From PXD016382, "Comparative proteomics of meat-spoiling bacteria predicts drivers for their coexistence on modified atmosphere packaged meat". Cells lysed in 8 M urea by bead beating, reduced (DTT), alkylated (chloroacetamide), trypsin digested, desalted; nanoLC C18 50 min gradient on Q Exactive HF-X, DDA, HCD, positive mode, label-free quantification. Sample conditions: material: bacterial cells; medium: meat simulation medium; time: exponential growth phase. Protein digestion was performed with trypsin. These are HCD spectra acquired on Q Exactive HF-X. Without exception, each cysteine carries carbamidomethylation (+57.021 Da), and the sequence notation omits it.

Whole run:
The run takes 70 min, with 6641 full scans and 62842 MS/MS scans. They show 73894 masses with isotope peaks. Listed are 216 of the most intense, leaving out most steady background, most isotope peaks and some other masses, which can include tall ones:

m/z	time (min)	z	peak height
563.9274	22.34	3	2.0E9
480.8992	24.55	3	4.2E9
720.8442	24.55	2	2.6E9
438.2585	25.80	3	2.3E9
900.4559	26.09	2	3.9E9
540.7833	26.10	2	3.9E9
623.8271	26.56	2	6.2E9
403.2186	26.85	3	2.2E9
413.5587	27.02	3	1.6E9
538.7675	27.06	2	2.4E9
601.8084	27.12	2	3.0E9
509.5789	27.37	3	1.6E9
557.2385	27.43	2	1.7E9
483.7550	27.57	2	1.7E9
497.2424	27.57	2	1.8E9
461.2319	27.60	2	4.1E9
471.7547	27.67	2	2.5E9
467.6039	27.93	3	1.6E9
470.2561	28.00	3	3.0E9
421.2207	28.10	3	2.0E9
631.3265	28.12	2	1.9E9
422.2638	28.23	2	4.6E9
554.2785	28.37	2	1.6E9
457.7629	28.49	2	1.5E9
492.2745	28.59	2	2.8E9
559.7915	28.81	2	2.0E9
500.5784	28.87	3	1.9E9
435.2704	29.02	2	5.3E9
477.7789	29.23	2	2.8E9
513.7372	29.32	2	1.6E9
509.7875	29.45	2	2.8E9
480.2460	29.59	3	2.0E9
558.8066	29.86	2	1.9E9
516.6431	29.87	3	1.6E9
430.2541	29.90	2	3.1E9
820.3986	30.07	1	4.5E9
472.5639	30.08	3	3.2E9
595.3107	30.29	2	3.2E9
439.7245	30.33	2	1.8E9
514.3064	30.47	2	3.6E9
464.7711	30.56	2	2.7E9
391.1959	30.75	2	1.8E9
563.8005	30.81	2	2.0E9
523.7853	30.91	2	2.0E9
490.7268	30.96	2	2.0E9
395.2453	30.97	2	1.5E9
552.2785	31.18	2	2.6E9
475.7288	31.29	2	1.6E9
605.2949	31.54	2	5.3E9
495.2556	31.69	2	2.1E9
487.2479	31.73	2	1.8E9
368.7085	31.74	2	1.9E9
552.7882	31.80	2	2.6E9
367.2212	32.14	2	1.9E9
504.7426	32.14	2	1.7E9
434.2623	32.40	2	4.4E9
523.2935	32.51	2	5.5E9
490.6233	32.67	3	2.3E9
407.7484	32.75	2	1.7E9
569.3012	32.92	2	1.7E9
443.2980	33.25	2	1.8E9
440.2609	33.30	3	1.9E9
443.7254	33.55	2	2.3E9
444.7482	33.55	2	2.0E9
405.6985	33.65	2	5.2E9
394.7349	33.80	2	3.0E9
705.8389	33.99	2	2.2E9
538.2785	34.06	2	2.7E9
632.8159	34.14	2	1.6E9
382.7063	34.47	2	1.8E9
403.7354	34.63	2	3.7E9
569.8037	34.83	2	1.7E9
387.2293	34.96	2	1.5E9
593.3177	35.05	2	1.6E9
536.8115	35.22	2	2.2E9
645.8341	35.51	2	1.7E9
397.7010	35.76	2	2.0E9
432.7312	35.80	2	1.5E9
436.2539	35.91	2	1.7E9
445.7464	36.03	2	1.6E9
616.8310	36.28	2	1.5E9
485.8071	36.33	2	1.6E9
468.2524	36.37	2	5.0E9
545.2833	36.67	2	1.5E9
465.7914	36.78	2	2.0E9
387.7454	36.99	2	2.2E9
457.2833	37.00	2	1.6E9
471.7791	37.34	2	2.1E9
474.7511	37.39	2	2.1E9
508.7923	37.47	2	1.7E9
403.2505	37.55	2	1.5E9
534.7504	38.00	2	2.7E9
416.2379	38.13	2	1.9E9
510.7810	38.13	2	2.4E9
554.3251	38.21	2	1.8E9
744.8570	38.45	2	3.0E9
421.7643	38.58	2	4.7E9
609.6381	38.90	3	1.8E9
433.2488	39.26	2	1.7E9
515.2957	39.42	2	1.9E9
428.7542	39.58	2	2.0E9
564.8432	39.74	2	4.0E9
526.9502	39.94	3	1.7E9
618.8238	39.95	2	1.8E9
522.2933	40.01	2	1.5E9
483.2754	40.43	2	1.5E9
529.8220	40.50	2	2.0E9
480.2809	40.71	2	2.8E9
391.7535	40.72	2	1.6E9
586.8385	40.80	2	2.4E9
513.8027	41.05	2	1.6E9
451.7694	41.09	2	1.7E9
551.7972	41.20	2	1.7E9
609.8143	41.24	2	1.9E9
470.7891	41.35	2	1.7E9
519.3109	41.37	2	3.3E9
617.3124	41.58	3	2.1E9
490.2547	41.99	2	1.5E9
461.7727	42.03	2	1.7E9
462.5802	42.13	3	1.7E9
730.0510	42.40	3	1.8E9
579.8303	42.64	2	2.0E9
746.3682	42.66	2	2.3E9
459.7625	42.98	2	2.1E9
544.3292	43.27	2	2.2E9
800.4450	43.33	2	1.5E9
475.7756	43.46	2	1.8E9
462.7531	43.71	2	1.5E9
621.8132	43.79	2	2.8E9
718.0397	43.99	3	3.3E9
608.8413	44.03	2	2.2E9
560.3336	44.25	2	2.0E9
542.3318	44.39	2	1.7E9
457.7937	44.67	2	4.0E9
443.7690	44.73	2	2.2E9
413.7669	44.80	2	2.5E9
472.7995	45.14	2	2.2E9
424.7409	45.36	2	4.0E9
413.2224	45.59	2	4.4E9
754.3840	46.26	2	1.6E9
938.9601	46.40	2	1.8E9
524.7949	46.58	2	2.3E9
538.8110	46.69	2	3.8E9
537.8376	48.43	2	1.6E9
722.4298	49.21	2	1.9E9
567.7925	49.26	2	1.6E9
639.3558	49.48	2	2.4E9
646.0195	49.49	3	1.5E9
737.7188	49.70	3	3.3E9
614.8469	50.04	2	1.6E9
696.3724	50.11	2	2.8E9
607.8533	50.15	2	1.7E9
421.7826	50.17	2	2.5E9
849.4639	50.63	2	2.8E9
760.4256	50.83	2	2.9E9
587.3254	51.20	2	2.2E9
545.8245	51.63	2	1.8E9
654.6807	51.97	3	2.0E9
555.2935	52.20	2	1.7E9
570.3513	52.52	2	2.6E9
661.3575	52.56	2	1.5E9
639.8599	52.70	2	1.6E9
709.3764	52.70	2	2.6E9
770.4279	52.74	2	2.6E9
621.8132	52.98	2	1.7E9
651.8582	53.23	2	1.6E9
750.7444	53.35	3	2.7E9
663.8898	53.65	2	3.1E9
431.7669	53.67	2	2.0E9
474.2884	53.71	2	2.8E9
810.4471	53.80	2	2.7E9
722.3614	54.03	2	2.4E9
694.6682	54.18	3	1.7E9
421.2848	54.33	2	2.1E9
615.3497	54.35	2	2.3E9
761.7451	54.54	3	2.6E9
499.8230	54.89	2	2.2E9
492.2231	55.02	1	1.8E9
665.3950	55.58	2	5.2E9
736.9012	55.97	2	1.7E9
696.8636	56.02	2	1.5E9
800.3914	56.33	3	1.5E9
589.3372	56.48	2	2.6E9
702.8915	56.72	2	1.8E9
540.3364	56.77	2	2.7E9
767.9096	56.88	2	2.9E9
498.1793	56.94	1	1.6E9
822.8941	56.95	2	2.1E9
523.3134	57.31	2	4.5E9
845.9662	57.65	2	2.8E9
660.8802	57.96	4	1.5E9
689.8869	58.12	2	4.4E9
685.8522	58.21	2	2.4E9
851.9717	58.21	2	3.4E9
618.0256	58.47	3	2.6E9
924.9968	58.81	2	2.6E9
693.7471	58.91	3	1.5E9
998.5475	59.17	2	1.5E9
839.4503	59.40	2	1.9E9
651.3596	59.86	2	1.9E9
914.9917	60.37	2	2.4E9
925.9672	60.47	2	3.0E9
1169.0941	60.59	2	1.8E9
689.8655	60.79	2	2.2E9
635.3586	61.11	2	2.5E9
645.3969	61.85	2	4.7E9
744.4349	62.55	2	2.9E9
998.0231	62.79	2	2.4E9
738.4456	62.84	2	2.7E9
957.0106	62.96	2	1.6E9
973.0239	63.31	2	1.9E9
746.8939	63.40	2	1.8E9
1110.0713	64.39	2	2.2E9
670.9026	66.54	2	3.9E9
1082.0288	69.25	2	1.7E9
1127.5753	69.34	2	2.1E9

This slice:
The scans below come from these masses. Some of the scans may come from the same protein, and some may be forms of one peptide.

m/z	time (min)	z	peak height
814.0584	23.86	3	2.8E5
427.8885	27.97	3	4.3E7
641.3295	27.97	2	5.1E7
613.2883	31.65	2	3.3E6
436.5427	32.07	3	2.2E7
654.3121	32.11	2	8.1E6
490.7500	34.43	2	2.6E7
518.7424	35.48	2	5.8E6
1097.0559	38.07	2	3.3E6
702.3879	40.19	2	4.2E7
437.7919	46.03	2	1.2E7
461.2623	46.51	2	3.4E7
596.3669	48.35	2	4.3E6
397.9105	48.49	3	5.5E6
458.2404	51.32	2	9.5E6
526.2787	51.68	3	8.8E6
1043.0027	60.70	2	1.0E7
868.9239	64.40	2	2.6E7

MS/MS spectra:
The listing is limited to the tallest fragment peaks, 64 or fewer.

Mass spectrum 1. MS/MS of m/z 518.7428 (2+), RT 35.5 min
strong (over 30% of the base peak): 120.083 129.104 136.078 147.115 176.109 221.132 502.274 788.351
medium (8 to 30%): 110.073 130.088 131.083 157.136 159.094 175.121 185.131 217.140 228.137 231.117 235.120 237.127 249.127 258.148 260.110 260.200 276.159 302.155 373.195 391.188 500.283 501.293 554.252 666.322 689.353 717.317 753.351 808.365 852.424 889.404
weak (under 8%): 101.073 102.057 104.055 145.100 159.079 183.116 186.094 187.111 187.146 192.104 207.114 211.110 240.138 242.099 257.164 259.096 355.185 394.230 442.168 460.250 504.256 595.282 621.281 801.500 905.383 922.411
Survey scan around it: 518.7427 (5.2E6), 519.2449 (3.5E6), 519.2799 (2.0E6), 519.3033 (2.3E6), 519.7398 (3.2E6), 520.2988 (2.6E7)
Interpreted peaks:
ion	m/z
y1	147.12
y2	276.16
y3	391.19
y4	554.25
y5	717.32
y6	788.35
y7	889.40
b2	249.13
y1-H2O	129.10
y1-NH3	130.09
y2-H2O	258.15
b2-H2O	231.12
b3-H2O	302.16
a2	221.13
internal-YYD	442.17
imm. E	102.06
imm. F	120.08
imm. Y	136.08
Interpretation: FTAYYDEK, probability 99%
From: MerR family transcriptional regulator (RAK27_02735, A0AAW9K2M2)

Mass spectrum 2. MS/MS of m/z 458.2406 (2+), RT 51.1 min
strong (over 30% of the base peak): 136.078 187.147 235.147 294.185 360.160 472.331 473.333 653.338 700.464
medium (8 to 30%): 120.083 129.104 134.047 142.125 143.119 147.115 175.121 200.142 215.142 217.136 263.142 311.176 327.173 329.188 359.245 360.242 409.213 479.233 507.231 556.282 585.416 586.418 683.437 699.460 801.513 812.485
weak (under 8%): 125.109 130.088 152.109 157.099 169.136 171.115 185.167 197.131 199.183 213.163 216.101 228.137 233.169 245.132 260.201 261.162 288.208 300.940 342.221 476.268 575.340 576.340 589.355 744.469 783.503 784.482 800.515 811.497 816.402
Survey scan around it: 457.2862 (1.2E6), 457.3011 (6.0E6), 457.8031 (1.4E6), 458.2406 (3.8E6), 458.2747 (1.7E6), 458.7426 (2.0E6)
Interpreted peaks:
ion	m/z
y1	147.12
y2	294.19
y3	409.21
y4	556.28
y5	653.34
y5++	327.17
y6	816.40
b2	263.14
y1-H2O	129.10
y1-NH3	130.09
b2-H2O	245.13
a2	235.15
internal-PFD	360.16
internal-PFDF	507.23
imm. F	120.08
imm. Y	136.08
Interpretation: VYPFDFK, probability 99%
From: Aldose 1-epimerase family protein (RAK27_17895, A0AAW9KA81)

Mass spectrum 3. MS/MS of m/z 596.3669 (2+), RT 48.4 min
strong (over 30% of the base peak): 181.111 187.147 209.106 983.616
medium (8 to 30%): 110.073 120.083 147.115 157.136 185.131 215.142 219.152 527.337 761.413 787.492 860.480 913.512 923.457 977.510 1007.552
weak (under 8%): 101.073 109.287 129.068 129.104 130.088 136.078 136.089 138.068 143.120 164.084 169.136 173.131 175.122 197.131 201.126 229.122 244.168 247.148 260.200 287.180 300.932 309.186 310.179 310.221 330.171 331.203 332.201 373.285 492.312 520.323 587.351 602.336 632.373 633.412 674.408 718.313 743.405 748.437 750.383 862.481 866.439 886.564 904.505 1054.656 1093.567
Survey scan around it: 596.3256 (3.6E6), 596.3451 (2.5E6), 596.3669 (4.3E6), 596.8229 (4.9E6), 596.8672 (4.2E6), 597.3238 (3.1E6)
Interpreted peaks:
ion	m/z
y1	175.12
y5	527.34
y6	674.41
y7	787.49
y8	886.56
y9	983.62
y9++	492.31
y10	1054.66
b2	209.11
a2	181.11
precursor-H2O++	587.35
internal-PV-CO	169.14
internal-PV	197.13
imm. H	110.07
imm. F	120.08
Interpretation: HAPVLFPVVGR, probability 90%
From: Aldose 1-epimerase family protein (RAK27_17895, A0AAW9KA81)

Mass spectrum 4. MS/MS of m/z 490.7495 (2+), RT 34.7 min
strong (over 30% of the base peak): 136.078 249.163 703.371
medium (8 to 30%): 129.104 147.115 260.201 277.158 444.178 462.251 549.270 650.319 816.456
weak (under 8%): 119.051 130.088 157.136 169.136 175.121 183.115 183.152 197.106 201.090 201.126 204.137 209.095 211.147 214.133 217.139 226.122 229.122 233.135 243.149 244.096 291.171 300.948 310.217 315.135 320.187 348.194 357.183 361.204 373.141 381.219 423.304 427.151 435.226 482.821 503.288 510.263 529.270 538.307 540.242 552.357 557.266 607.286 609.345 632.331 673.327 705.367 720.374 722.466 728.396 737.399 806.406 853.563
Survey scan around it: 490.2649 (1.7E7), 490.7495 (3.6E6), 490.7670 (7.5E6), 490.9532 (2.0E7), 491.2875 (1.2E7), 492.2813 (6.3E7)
Interpreted peaks:
ion	m/z
y1	175.12
y4	538.31
y5	609.35
y7	737.40
b3	244.10
y7-NH3	720.37
internal-DGAA	315.14
imm. Y	136.08
Interpretation: AGDGAASYLR, probability 90%
From: MerR family transcriptional regulator (RAK27_02735, A0AAW9K2M2)
Likely interfering peptide: NKPIVIGVTGGSGSGK (3+, m/z 490.95): y1 147.12, y2 204.14, b2 243.15, y3 291.17, y4 348.19, y5 435.23, y7 549.27, b5 552.36, y8 650.32, b7 722.47

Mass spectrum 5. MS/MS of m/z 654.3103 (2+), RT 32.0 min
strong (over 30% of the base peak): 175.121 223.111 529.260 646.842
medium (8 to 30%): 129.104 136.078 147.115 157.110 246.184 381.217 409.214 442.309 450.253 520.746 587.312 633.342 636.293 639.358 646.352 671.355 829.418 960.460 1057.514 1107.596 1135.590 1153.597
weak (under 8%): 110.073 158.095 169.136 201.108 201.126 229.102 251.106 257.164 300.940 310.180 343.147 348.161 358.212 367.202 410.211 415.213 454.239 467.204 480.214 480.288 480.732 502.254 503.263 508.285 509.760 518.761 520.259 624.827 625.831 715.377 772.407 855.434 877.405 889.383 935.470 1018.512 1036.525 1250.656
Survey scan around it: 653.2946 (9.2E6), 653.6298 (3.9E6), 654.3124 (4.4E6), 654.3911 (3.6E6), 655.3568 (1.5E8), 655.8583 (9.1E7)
Interpreted peaks:
ion	m/z
y1	175.12
y4	450.25
y5	587.31
y6	715.38
y7	829.42
y7++	415.21
y8	960.46
y8++	480.73
y9	1057.51
y9++	529.26
b2	251.11
b3	348.16
y1-H2O	157.11
y1-NH3	158.10
y9-NH3++	520.75
a2	223.11
internal-PM-CO	201.11
internal-PM	229.10
internal-PMN	343.15
imm. H	110.07
imm. Y	136.08
Interpretation: SYPMNQHGFAR, probability 99%
From: Aldose 1-epimerase family protein (RAK27_17895, A0AAW9KA81)

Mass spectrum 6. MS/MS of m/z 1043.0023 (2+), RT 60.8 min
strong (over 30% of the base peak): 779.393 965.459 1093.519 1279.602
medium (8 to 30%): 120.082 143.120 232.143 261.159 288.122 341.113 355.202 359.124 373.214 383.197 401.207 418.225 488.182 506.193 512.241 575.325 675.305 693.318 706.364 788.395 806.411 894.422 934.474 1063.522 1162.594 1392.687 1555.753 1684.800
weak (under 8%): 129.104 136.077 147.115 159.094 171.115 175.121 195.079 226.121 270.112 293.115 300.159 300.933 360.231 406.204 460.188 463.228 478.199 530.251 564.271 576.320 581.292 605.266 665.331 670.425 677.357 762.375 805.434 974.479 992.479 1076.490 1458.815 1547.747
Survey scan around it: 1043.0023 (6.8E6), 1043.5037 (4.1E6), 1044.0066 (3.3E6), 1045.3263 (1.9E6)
Interpreted peaks:
ion	m/z
y1	175.12
y2	232.14
y3	418.23
y4	581.29
y6	779.39
y7	894.42
y8	965.46
y9	1093.52
y10	1279.60
y11	1392.69
y12	1555.75
y13	1684.80
b3	288.12
b4	401.21
b5	530.25
b6	693.32
b8	992.48
y9-NH3	1076.49
b3-H2O	270.11
b4-H2O	383.20
b5-H2O	512.24
b6-H2O	675.31
b7-H2O	788.40
b8-H2O	974.48
a4	373.21
internal-GI-CO	143.12
internal-GI	171.12
internal-EY	293.12
internal-GIE	300.16
internal-IEY	406.20
internal-GIEY	463.23
imm. Y	136.08
imm. W	159.09
Interpretation: ETGIEYLWQADPTYWGR, probability 99%
From: Aldose 1-epimerase family protein (RAK27_17895, A0AAW9KA81)

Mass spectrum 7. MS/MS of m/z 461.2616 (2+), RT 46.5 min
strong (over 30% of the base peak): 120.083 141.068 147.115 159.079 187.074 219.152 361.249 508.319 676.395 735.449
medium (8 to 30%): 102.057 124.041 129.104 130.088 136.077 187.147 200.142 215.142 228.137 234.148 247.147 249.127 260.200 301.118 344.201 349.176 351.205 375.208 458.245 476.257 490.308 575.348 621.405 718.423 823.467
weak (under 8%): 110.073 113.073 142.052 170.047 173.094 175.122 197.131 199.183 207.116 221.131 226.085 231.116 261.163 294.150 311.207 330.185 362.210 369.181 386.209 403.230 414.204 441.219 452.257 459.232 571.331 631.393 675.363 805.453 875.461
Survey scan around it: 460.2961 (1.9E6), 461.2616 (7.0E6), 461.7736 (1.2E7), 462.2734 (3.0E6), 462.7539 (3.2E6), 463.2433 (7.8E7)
Interpreted peaks:
ion	m/z
y1	147.12
y2	260.20
y3	361.25
y4	508.32
y5	621.41
y5++	311.21
y6	735.45
b2	187.07
b3	301.12
b4	414.20
y1-H2O	129.10
y1-NH3	130.09
y4-H2O	490.31
y6-NH3	718.42
a2	159.08
a4	386.21
precursor-H2O++	452.26
internal-TI-CO	187.15
internal-TI-H2O	197.13
internal-NI-CO	200.14
internal-TI	215.14
internal-FT-CO	221.13
internal-NI	228.14
internal-FT-H2O	231.12
internal-FT	249.13
internal-IF	261.16
internal-IFT-H2O	344.20
internal-IFT	362.21
internal-NIF	375.21
internal-NIFT	476.26
imm. E	102.06
imm. F	120.08
Interpretation: GENIFTIK, probability 99%
From: Aldose 1-epimerase family protein (RAK27_17895, A0AAW9KA81)

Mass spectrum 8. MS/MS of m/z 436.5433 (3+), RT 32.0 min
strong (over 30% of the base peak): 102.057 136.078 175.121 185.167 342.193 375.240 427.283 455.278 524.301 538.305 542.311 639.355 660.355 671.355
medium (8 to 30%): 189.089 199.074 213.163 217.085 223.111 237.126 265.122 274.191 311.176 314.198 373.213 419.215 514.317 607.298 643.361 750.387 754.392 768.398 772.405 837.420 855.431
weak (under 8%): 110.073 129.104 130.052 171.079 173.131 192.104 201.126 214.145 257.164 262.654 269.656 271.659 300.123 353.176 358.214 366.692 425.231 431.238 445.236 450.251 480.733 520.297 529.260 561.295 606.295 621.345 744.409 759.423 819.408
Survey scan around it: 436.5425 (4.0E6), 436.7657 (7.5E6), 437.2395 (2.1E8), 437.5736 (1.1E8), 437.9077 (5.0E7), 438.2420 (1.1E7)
The same neutral mass as scan 5, in a different charge state and at about the same time. The peaks in common include scan 5's y1, y4, y8++ and y9++.
Interpreted peaks:
ion	m/z
y1	175.12
y4	450.25
y8++	480.73
y9++	529.26
a2	223.11
imm. H	110.07
imm. Y	136.08
Interpretation: SYPMNQHGFAR, probability 90%
From: Aldose 1-epimerase family protein (RAK27_17895, A0AAW9KA81)

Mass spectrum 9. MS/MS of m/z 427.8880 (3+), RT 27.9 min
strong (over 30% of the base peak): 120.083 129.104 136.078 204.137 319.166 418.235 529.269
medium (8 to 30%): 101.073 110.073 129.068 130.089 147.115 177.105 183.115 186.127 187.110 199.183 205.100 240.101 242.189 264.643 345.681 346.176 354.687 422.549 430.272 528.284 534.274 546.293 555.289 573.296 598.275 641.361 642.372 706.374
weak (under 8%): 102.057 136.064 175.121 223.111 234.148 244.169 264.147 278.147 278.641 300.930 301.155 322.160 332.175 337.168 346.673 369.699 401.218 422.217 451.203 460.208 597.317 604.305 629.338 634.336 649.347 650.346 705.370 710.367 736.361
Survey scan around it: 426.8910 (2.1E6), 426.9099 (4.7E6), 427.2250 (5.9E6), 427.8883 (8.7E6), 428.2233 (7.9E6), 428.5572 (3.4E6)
Interpreted peaks:
ion	m/z
y1	147.12
y2	204.14
y3	319.17
y4	418.24
y5	546.29
b2	242.19
b5	573.30
b6	736.36
y1-H2O	129.10
y1-NH3	130.09
y2-H2O	186.13
y2-NH3	187.11
y3-H2O	301.16
y5-H2O	528.28
y5-NH3	529.27
y5-H2O++	264.64
y6-H2O++	346.18
y6-NH3++	346.67
b5-H2O	555.29
b5-H2O++	278.15
b5-NH3++	278.64
internal-KEDS	460.21
imm. Q	101.07
imm. E	102.06
imm. Y	136.08
Interpretation: LKEDSYQVDGK, probability 99%
From: Aldose 1-epimerase family protein (RAK27_17895, A0AAW9KA81)

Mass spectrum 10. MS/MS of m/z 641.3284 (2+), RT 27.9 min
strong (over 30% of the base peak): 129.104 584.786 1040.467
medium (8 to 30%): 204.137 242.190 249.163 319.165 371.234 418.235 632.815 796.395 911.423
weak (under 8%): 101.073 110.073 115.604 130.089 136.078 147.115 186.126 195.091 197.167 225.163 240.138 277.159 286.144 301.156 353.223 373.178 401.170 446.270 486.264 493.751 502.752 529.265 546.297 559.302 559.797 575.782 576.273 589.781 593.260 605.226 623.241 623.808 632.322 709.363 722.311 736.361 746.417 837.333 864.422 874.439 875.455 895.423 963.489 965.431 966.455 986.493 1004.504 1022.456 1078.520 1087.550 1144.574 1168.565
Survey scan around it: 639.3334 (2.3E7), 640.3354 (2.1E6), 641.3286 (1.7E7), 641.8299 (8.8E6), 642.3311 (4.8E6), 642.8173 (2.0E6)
The same neutral mass as scan 9, at another charge and at about the same time. Recurring here: that scan's b2, b6, y1, y2, y3, y4 and y5.
Interpreted peaks:
ion	m/z
y1	147.12
y2	204.14
y3	319.17
y4	418.24
y5	546.30
y6	709.36
y7	796.40
y8	911.42
y9	1040.47
y10	1168.57
y10++	584.79
b2	242.19
b3	371.23
b4	486.26
b6	736.36
b7	864.42
b8	963.49
b9	1078.52
y1-H2O	129.10
y1-NH3	130.09
y2-H2O	186.13
y3-H2O	301.16
y5-NH3	529.27
y9-H2O	1022.46
y10-H2O++	575.78
y10-NH3++	576.27
b2-NH3	225.16
b3-H2O	353.22
precursor-H2O++	632.32
precursor-NH3++	632.82
internal-KED	373.18
imm. Q	101.07
imm. Y	136.08
Interpretation: LKEDSYQVDGK, probability 99%
From: Aldose 1-epimerase family protein (RAK27_17895, A0AAW9KA81)

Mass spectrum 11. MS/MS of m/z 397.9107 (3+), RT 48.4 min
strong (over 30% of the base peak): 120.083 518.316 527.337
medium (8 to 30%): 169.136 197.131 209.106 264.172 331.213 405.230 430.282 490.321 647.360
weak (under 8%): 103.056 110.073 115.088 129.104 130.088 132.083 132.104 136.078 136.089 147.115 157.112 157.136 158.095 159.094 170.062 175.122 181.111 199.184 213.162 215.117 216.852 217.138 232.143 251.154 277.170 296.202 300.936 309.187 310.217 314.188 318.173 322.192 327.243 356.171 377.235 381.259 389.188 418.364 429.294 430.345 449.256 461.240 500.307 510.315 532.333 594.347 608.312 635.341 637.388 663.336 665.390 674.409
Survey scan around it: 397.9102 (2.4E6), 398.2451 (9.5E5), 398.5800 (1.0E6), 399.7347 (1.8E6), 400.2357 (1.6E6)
Same neutral mass as scan 3, in a different charge state and at about the same time. Recurring here: scan 3's b2, y1, y5 and y6.
Interpreted peaks:
ion	m/z
y1	175.12
y2	232.14
y3	331.21
y4	430.28
y5	527.34
y5++	264.17
y6	674.41
b2	209.11
b4	405.23
b5	518.32
b6	665.39
y1-H2O	157.11
y1-NH3	158.10
y2-NH3	215.12
y3-NH3	314.19
y5-NH3	510.32
b5-H2O	500.31
a2	181.11
a4	377.24
a5	490.32
a6	637.39
internal-PV-CO	169.14
internal-PV	197.13
internal-VL	213.16
internal-PVV	296.20
internal-PVL	310.22
imm. H	110.07
imm. F	120.08
Interpretation: HAPVLFPVVGR, probability 99%
From: Aldose 1-epimerase family protein (RAK27_17895, A0AAW9KA81)

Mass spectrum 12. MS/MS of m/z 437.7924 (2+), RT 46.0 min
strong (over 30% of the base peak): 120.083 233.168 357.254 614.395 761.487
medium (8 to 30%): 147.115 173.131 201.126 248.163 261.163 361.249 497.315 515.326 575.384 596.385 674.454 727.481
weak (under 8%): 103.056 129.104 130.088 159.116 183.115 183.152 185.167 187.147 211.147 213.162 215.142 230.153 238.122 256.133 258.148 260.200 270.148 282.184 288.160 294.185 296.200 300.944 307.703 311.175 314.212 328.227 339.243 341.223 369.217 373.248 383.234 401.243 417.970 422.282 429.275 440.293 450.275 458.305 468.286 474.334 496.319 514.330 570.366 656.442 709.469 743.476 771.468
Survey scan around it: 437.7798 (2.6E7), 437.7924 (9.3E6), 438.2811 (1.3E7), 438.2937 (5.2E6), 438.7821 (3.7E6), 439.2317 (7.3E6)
Interpreted peaks:
ion	m/z
y1	147.12
y2	248.16
y3	361.25
y4	474.33
y5	575.38
y6	674.45
y7	761.49
b2	201.13
b4	401.24
b5	514.33
y1-H2O	129.10
y1-NH3	130.09
y2-H2O	230.15
y6-H2O	656.44
y7-H2O	743.48
b2-H2O	183.12
b3-H2O	282.18
b4-H2O	383.23
b5-H2O	496.32
a2	173.13
a4	373.25
precursor-NH3++	429.28
internal-SVT-H2O	270.15
internal-SVT	288.16
internal-VTI-H2O	296.20
internal-VTI	314.21
internal-TIL	328.23
Interpretation: ISVTILTK, probability 99%
From: Aldose 1-epimerase family protein (RAK27_17895, A0AAW9KA81)
Likely interfering peptide: FLVGTPIK (2+, m/z 437.78): y2 260.20, b2 261.16, y3 357.25, y4 458.31, y5 515.33, y6 614.40, y7 727.48

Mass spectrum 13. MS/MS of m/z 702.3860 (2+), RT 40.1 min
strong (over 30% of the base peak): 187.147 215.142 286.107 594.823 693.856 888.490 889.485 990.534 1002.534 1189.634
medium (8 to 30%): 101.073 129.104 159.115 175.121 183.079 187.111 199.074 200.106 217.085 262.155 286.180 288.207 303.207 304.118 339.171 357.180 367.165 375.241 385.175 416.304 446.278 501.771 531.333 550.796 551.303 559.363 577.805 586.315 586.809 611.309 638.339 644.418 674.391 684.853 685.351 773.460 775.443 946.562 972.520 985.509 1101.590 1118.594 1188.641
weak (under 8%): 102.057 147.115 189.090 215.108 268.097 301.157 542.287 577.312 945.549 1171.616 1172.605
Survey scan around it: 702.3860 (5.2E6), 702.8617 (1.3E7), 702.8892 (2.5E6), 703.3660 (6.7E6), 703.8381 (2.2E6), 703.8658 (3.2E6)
Interpreted peaks:
ion	m/z
y1	175.12
y2	262.16
y3	375.24
y4	446.28
y5	559.36
y6	674.39
y7	775.44
y8	889.49
y9	990.53
y10	1118.59
y11	1189.63
b2	215.14
b3	286.18
y9-H2O	972.52
y10-H2O++	550.80
y11-H2O	1171.62
y11-NH3	1172.61
y11-H2O++	586.32
y11-NH3++	586.81
a2	187.15
internal-AQ	200.11
internal-AQT	301.16
imm. Q	101.07
Interpretation: TLAQTNTDIALSR, probability 99%
From: Aldose 1-epimerase family protein (RAK27_17895, A0AAW9KA81)
Likely interfering peptide: ESSVNDEIDKLR (2+, m/z 702.86): b2 217.09, y2 288.21, b3 304.12, y3 416.30, y4 531.33, y5 644.42, y6 773.46, y7 888.49, y8 1002.53, y10 1188.64

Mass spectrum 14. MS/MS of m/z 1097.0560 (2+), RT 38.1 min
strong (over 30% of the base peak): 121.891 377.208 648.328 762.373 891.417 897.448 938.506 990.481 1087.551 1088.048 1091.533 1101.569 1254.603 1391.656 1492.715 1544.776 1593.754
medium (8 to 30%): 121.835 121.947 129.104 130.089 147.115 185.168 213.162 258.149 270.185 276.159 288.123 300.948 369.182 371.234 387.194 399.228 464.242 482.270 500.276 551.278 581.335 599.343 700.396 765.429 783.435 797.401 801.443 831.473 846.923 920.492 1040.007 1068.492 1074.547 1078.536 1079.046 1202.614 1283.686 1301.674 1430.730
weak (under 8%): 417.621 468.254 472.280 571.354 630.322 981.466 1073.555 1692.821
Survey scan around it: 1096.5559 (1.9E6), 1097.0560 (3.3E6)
Interpreted peaks:
ion	m/z
y1	147.12
y2	276.16
y3	377.21
y4	464.24
y6	648.33
y7	762.37
y8	891.42
y9	990.48
y10	1091.53
y11	1254.60
y12	1391.66
y13	1492.72
y14	1593.75
y15	1692.82
y15++	846.92
y16++	897.45
y19++	1040.01
b2	213.16
b3	270.19
b4	399.23
b5	500.28
b6	599.34
b7	700.40
b8	801.44
b9	938.51
b10	1101.57
b10++	551.28
b11	1202.61
b12	1301.67
b13	1430.73
b14	1544.78
y1-H2O	129.10
y1-NH3	130.09
y2-H2O	258.15
y6-H2O	630.32
y18-H2O++	981.47
b5-H2O	482.27
b6-H2O	581.34
b8-H2O	783.44
b9-H2O	920.49
b12-H2O	1283.69
a2	185.17
a4	371.23
a5	472.28
a6	571.35
precursor-H2O++	1087.55
precursor-NH3++	1088.05
internal-GET	288.12
internal-VGET	387.19
Interpretation: LVGETVTTHYTVENPSSTEK selected as M+1, probability 99%
From: Aldose 1-epimerase family protein (RAK27_17895, A0AAW9KA81)

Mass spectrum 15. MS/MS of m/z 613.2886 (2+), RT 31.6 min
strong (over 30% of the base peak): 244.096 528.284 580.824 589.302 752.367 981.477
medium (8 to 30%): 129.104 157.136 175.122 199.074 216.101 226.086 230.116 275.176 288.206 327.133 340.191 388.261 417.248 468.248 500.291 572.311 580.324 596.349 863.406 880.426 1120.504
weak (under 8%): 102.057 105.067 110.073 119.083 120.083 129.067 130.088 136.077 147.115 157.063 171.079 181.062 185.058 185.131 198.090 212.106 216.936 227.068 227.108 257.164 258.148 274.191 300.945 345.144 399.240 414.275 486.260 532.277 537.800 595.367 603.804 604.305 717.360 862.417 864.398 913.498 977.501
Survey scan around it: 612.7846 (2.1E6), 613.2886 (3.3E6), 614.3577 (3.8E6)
Interpreted peaks:
ion	m/z
y1	175.12
y2	288.21
y3	417.25
y4	532.28
y5	589.30
y6	752.37
y7	880.43
y8	981.48
b2	244.10
b3	345.14
y3-H2O	399.24
y7-H2O	862.42
y7-NH3	863.41
b2-H2O	226.09
b2-NH3	227.07
b3-H2O	327.13
a2	216.10
internal-TQ-H2O	212.11
internal-TQ	230.12
imm. E	102.06
imm. Y	136.08
Interpretation: NETQYGDEIR selected as M+1, probability 99%
From: MerR family transcriptional regulator (RAK27_02735, A0AAW9K2M2)

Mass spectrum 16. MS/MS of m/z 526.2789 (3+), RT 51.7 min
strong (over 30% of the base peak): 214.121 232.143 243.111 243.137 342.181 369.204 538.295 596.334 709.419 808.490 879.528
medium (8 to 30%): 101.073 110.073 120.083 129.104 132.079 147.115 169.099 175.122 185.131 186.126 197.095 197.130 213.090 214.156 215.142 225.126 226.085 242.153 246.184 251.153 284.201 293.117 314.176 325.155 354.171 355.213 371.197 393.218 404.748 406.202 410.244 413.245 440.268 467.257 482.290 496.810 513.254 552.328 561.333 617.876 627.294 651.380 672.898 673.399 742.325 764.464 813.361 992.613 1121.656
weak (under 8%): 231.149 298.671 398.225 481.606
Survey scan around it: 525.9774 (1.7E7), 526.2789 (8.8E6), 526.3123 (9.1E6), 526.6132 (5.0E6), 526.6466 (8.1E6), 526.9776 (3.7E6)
Interpreted peaks:
ion	m/z
y1	147.12
y2	246.18
y4	538.30
y5	651.38
y6	764.46
b2	251.15
b3	398.23
b4	513.25
b5	627.29
b6	742.33
b7	813.36
y1-H2O	129.10
y8-NH3++	467.26
imm. H	110.07
imm. F	120.08
Interpretation: HLFDNDALIYEVK, probability 99%
From: Aldose 1-epimerase family protein (RAK27_17895, A0AAW9KA81)
Likely interfering peptide: VNQLELAVINLHGR (3+, m/z 525.98): y1 175.12, b2 214.12, y2 232.14, b3 342.18, y3 369.20, y4 482.29, y5 596.33, y6 709.42, y7 808.49, y8 879.53, y9 992.61, y10 1121.66

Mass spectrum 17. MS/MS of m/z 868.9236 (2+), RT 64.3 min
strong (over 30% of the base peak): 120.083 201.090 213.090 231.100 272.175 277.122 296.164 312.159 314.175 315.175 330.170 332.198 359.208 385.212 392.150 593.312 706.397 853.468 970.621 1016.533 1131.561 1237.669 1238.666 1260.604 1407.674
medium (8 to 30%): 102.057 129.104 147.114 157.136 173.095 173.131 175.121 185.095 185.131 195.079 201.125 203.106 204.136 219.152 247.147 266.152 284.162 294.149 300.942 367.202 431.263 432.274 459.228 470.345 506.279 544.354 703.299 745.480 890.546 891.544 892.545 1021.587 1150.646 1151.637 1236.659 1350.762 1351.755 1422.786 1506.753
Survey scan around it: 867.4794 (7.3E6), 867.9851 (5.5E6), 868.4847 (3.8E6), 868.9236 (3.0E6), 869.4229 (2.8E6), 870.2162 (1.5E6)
Interpreted peaks:
ion	m/z
y1	175.12
y2	272.18
y3	359.21
y4	506.28
y5	593.31
y6	706.40
y7	853.47
y8	1016.53
y9	1131.56
y10	1260.60
y11	1407.67
y12	1506.75
b2	231.10
b3	330.17
b2-H2O	213.09
b3-H2O	312.16
b4-H2O	459.23
b6-H2O	703.30
a1	102.06
a2	203.11
internal-TV-CO	173.13
internal-SP	185.10
internal-TV	201.13
internal-VF-CO	219.15
internal-VF	247.15
internal-FE	277.12
internal-FED	392.15
imm. F	120.08
Interpretation: ETVFEDYFLSFSPR, probability 99%
From: Aldose 1-epimerase family protein (RAK27_17895, A0AAW9KA81)
Likely interfering peptide: EALALSEEFSLLVQGK (2+, m/z 867.48): y1 147.11, b2 201.09, y2 204.14, b3 314.18, y3 332.20, b4 385.21, y5 544.35, y8 891.54, y11 1236.66

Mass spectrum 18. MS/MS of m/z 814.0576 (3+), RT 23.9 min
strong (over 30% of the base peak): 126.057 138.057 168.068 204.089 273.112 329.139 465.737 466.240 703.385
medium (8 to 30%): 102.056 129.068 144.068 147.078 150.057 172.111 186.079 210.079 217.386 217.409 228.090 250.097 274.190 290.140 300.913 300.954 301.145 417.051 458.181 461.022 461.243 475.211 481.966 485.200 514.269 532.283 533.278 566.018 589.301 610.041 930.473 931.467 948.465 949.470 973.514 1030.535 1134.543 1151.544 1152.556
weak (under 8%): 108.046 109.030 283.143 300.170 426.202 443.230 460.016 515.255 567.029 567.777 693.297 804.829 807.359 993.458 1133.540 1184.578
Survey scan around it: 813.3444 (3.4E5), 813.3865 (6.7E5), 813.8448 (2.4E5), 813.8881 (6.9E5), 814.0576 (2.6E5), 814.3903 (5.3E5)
Interpreted peaks: nothing assigned
Interpretation: not identified

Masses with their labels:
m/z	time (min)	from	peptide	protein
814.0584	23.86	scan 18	unknown	-
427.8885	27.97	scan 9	LKEDSYQVDGK	Aldose 1-epimerase family protein (A0AAW9KA81)
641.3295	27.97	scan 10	LKEDSYQVDGK	Aldose 1-epimerase family protein (A0AAW9KA81)
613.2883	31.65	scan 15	NETQYGDEIR selected as M+1	MerR family transcriptional regulator (A0AAW9K2M2)
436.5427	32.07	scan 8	SYPMNQHGFAR	Aldose 1-epimerase family protein (A0AAW9KA81)
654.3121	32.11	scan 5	SYPMNQHGFAR	Aldose 1-epimerase family protein (A0AAW9KA81)
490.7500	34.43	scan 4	AGDGAASYLR	MerR family transcriptional regulator (A0AAW9K2M2)
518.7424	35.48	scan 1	FTAYYDEK	MerR family transcriptional regulator (A0AAW9K2M2)
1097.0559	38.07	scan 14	LVGETVTTHYTVENPSSTEK selected as M+1	Aldose 1-epimerase family protein (A0AAW9KA81)
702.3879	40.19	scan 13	TLAQTNTDIALSR	Aldose 1-epimerase family protein (A0AAW9KA81)
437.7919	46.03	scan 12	ISVTILTK	Aldose 1-epimerase family protein (A0AAW9KA81)
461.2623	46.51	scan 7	GENIFTIK	Aldose 1-epimerase family protein (A0AAW9KA81)
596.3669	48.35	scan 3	HAPVLFPVVGR	Aldose 1-epimerase family protein (A0AAW9KA81)
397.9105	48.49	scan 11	HAPVLFPVVGR	Aldose 1-epimerase family protein (A0AAW9KA81)
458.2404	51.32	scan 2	VYPFDFK	Aldose 1-epimerase family protein (A0AAW9KA81)
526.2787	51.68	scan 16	HLFDNDALIYEVK	Aldose 1-epimerase family protein (A0AAW9KA81)
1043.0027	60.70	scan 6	ETGIEYLWQADPTYWGR	Aldose 1-epimerase family protein (A0AAW9KA81)
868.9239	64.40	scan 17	ETVFEDYFLSFSPR	Aldose 1-epimerase family protein (A0AAW9KA81)

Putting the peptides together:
- Scans 1, 4 and 15: 3 peptides of MerR family transcriptional regulator (RAK27_02735, A0AAW9K2M2). These scans cover residues 131-140 and 227-244 of its 252 residues.
- Scans 2, 3, 5, 6, 7, 8, 9, 10, 11, 12, 13, 14, 16 and 17: 11 peptides of Aldose 1-epimerase family protein (RAK27_17895, A0AAW9KA81). These scans cover residues 10-17, 28-77, 104-110, 117-136, 154-167 and 186-219 of its 292 residues.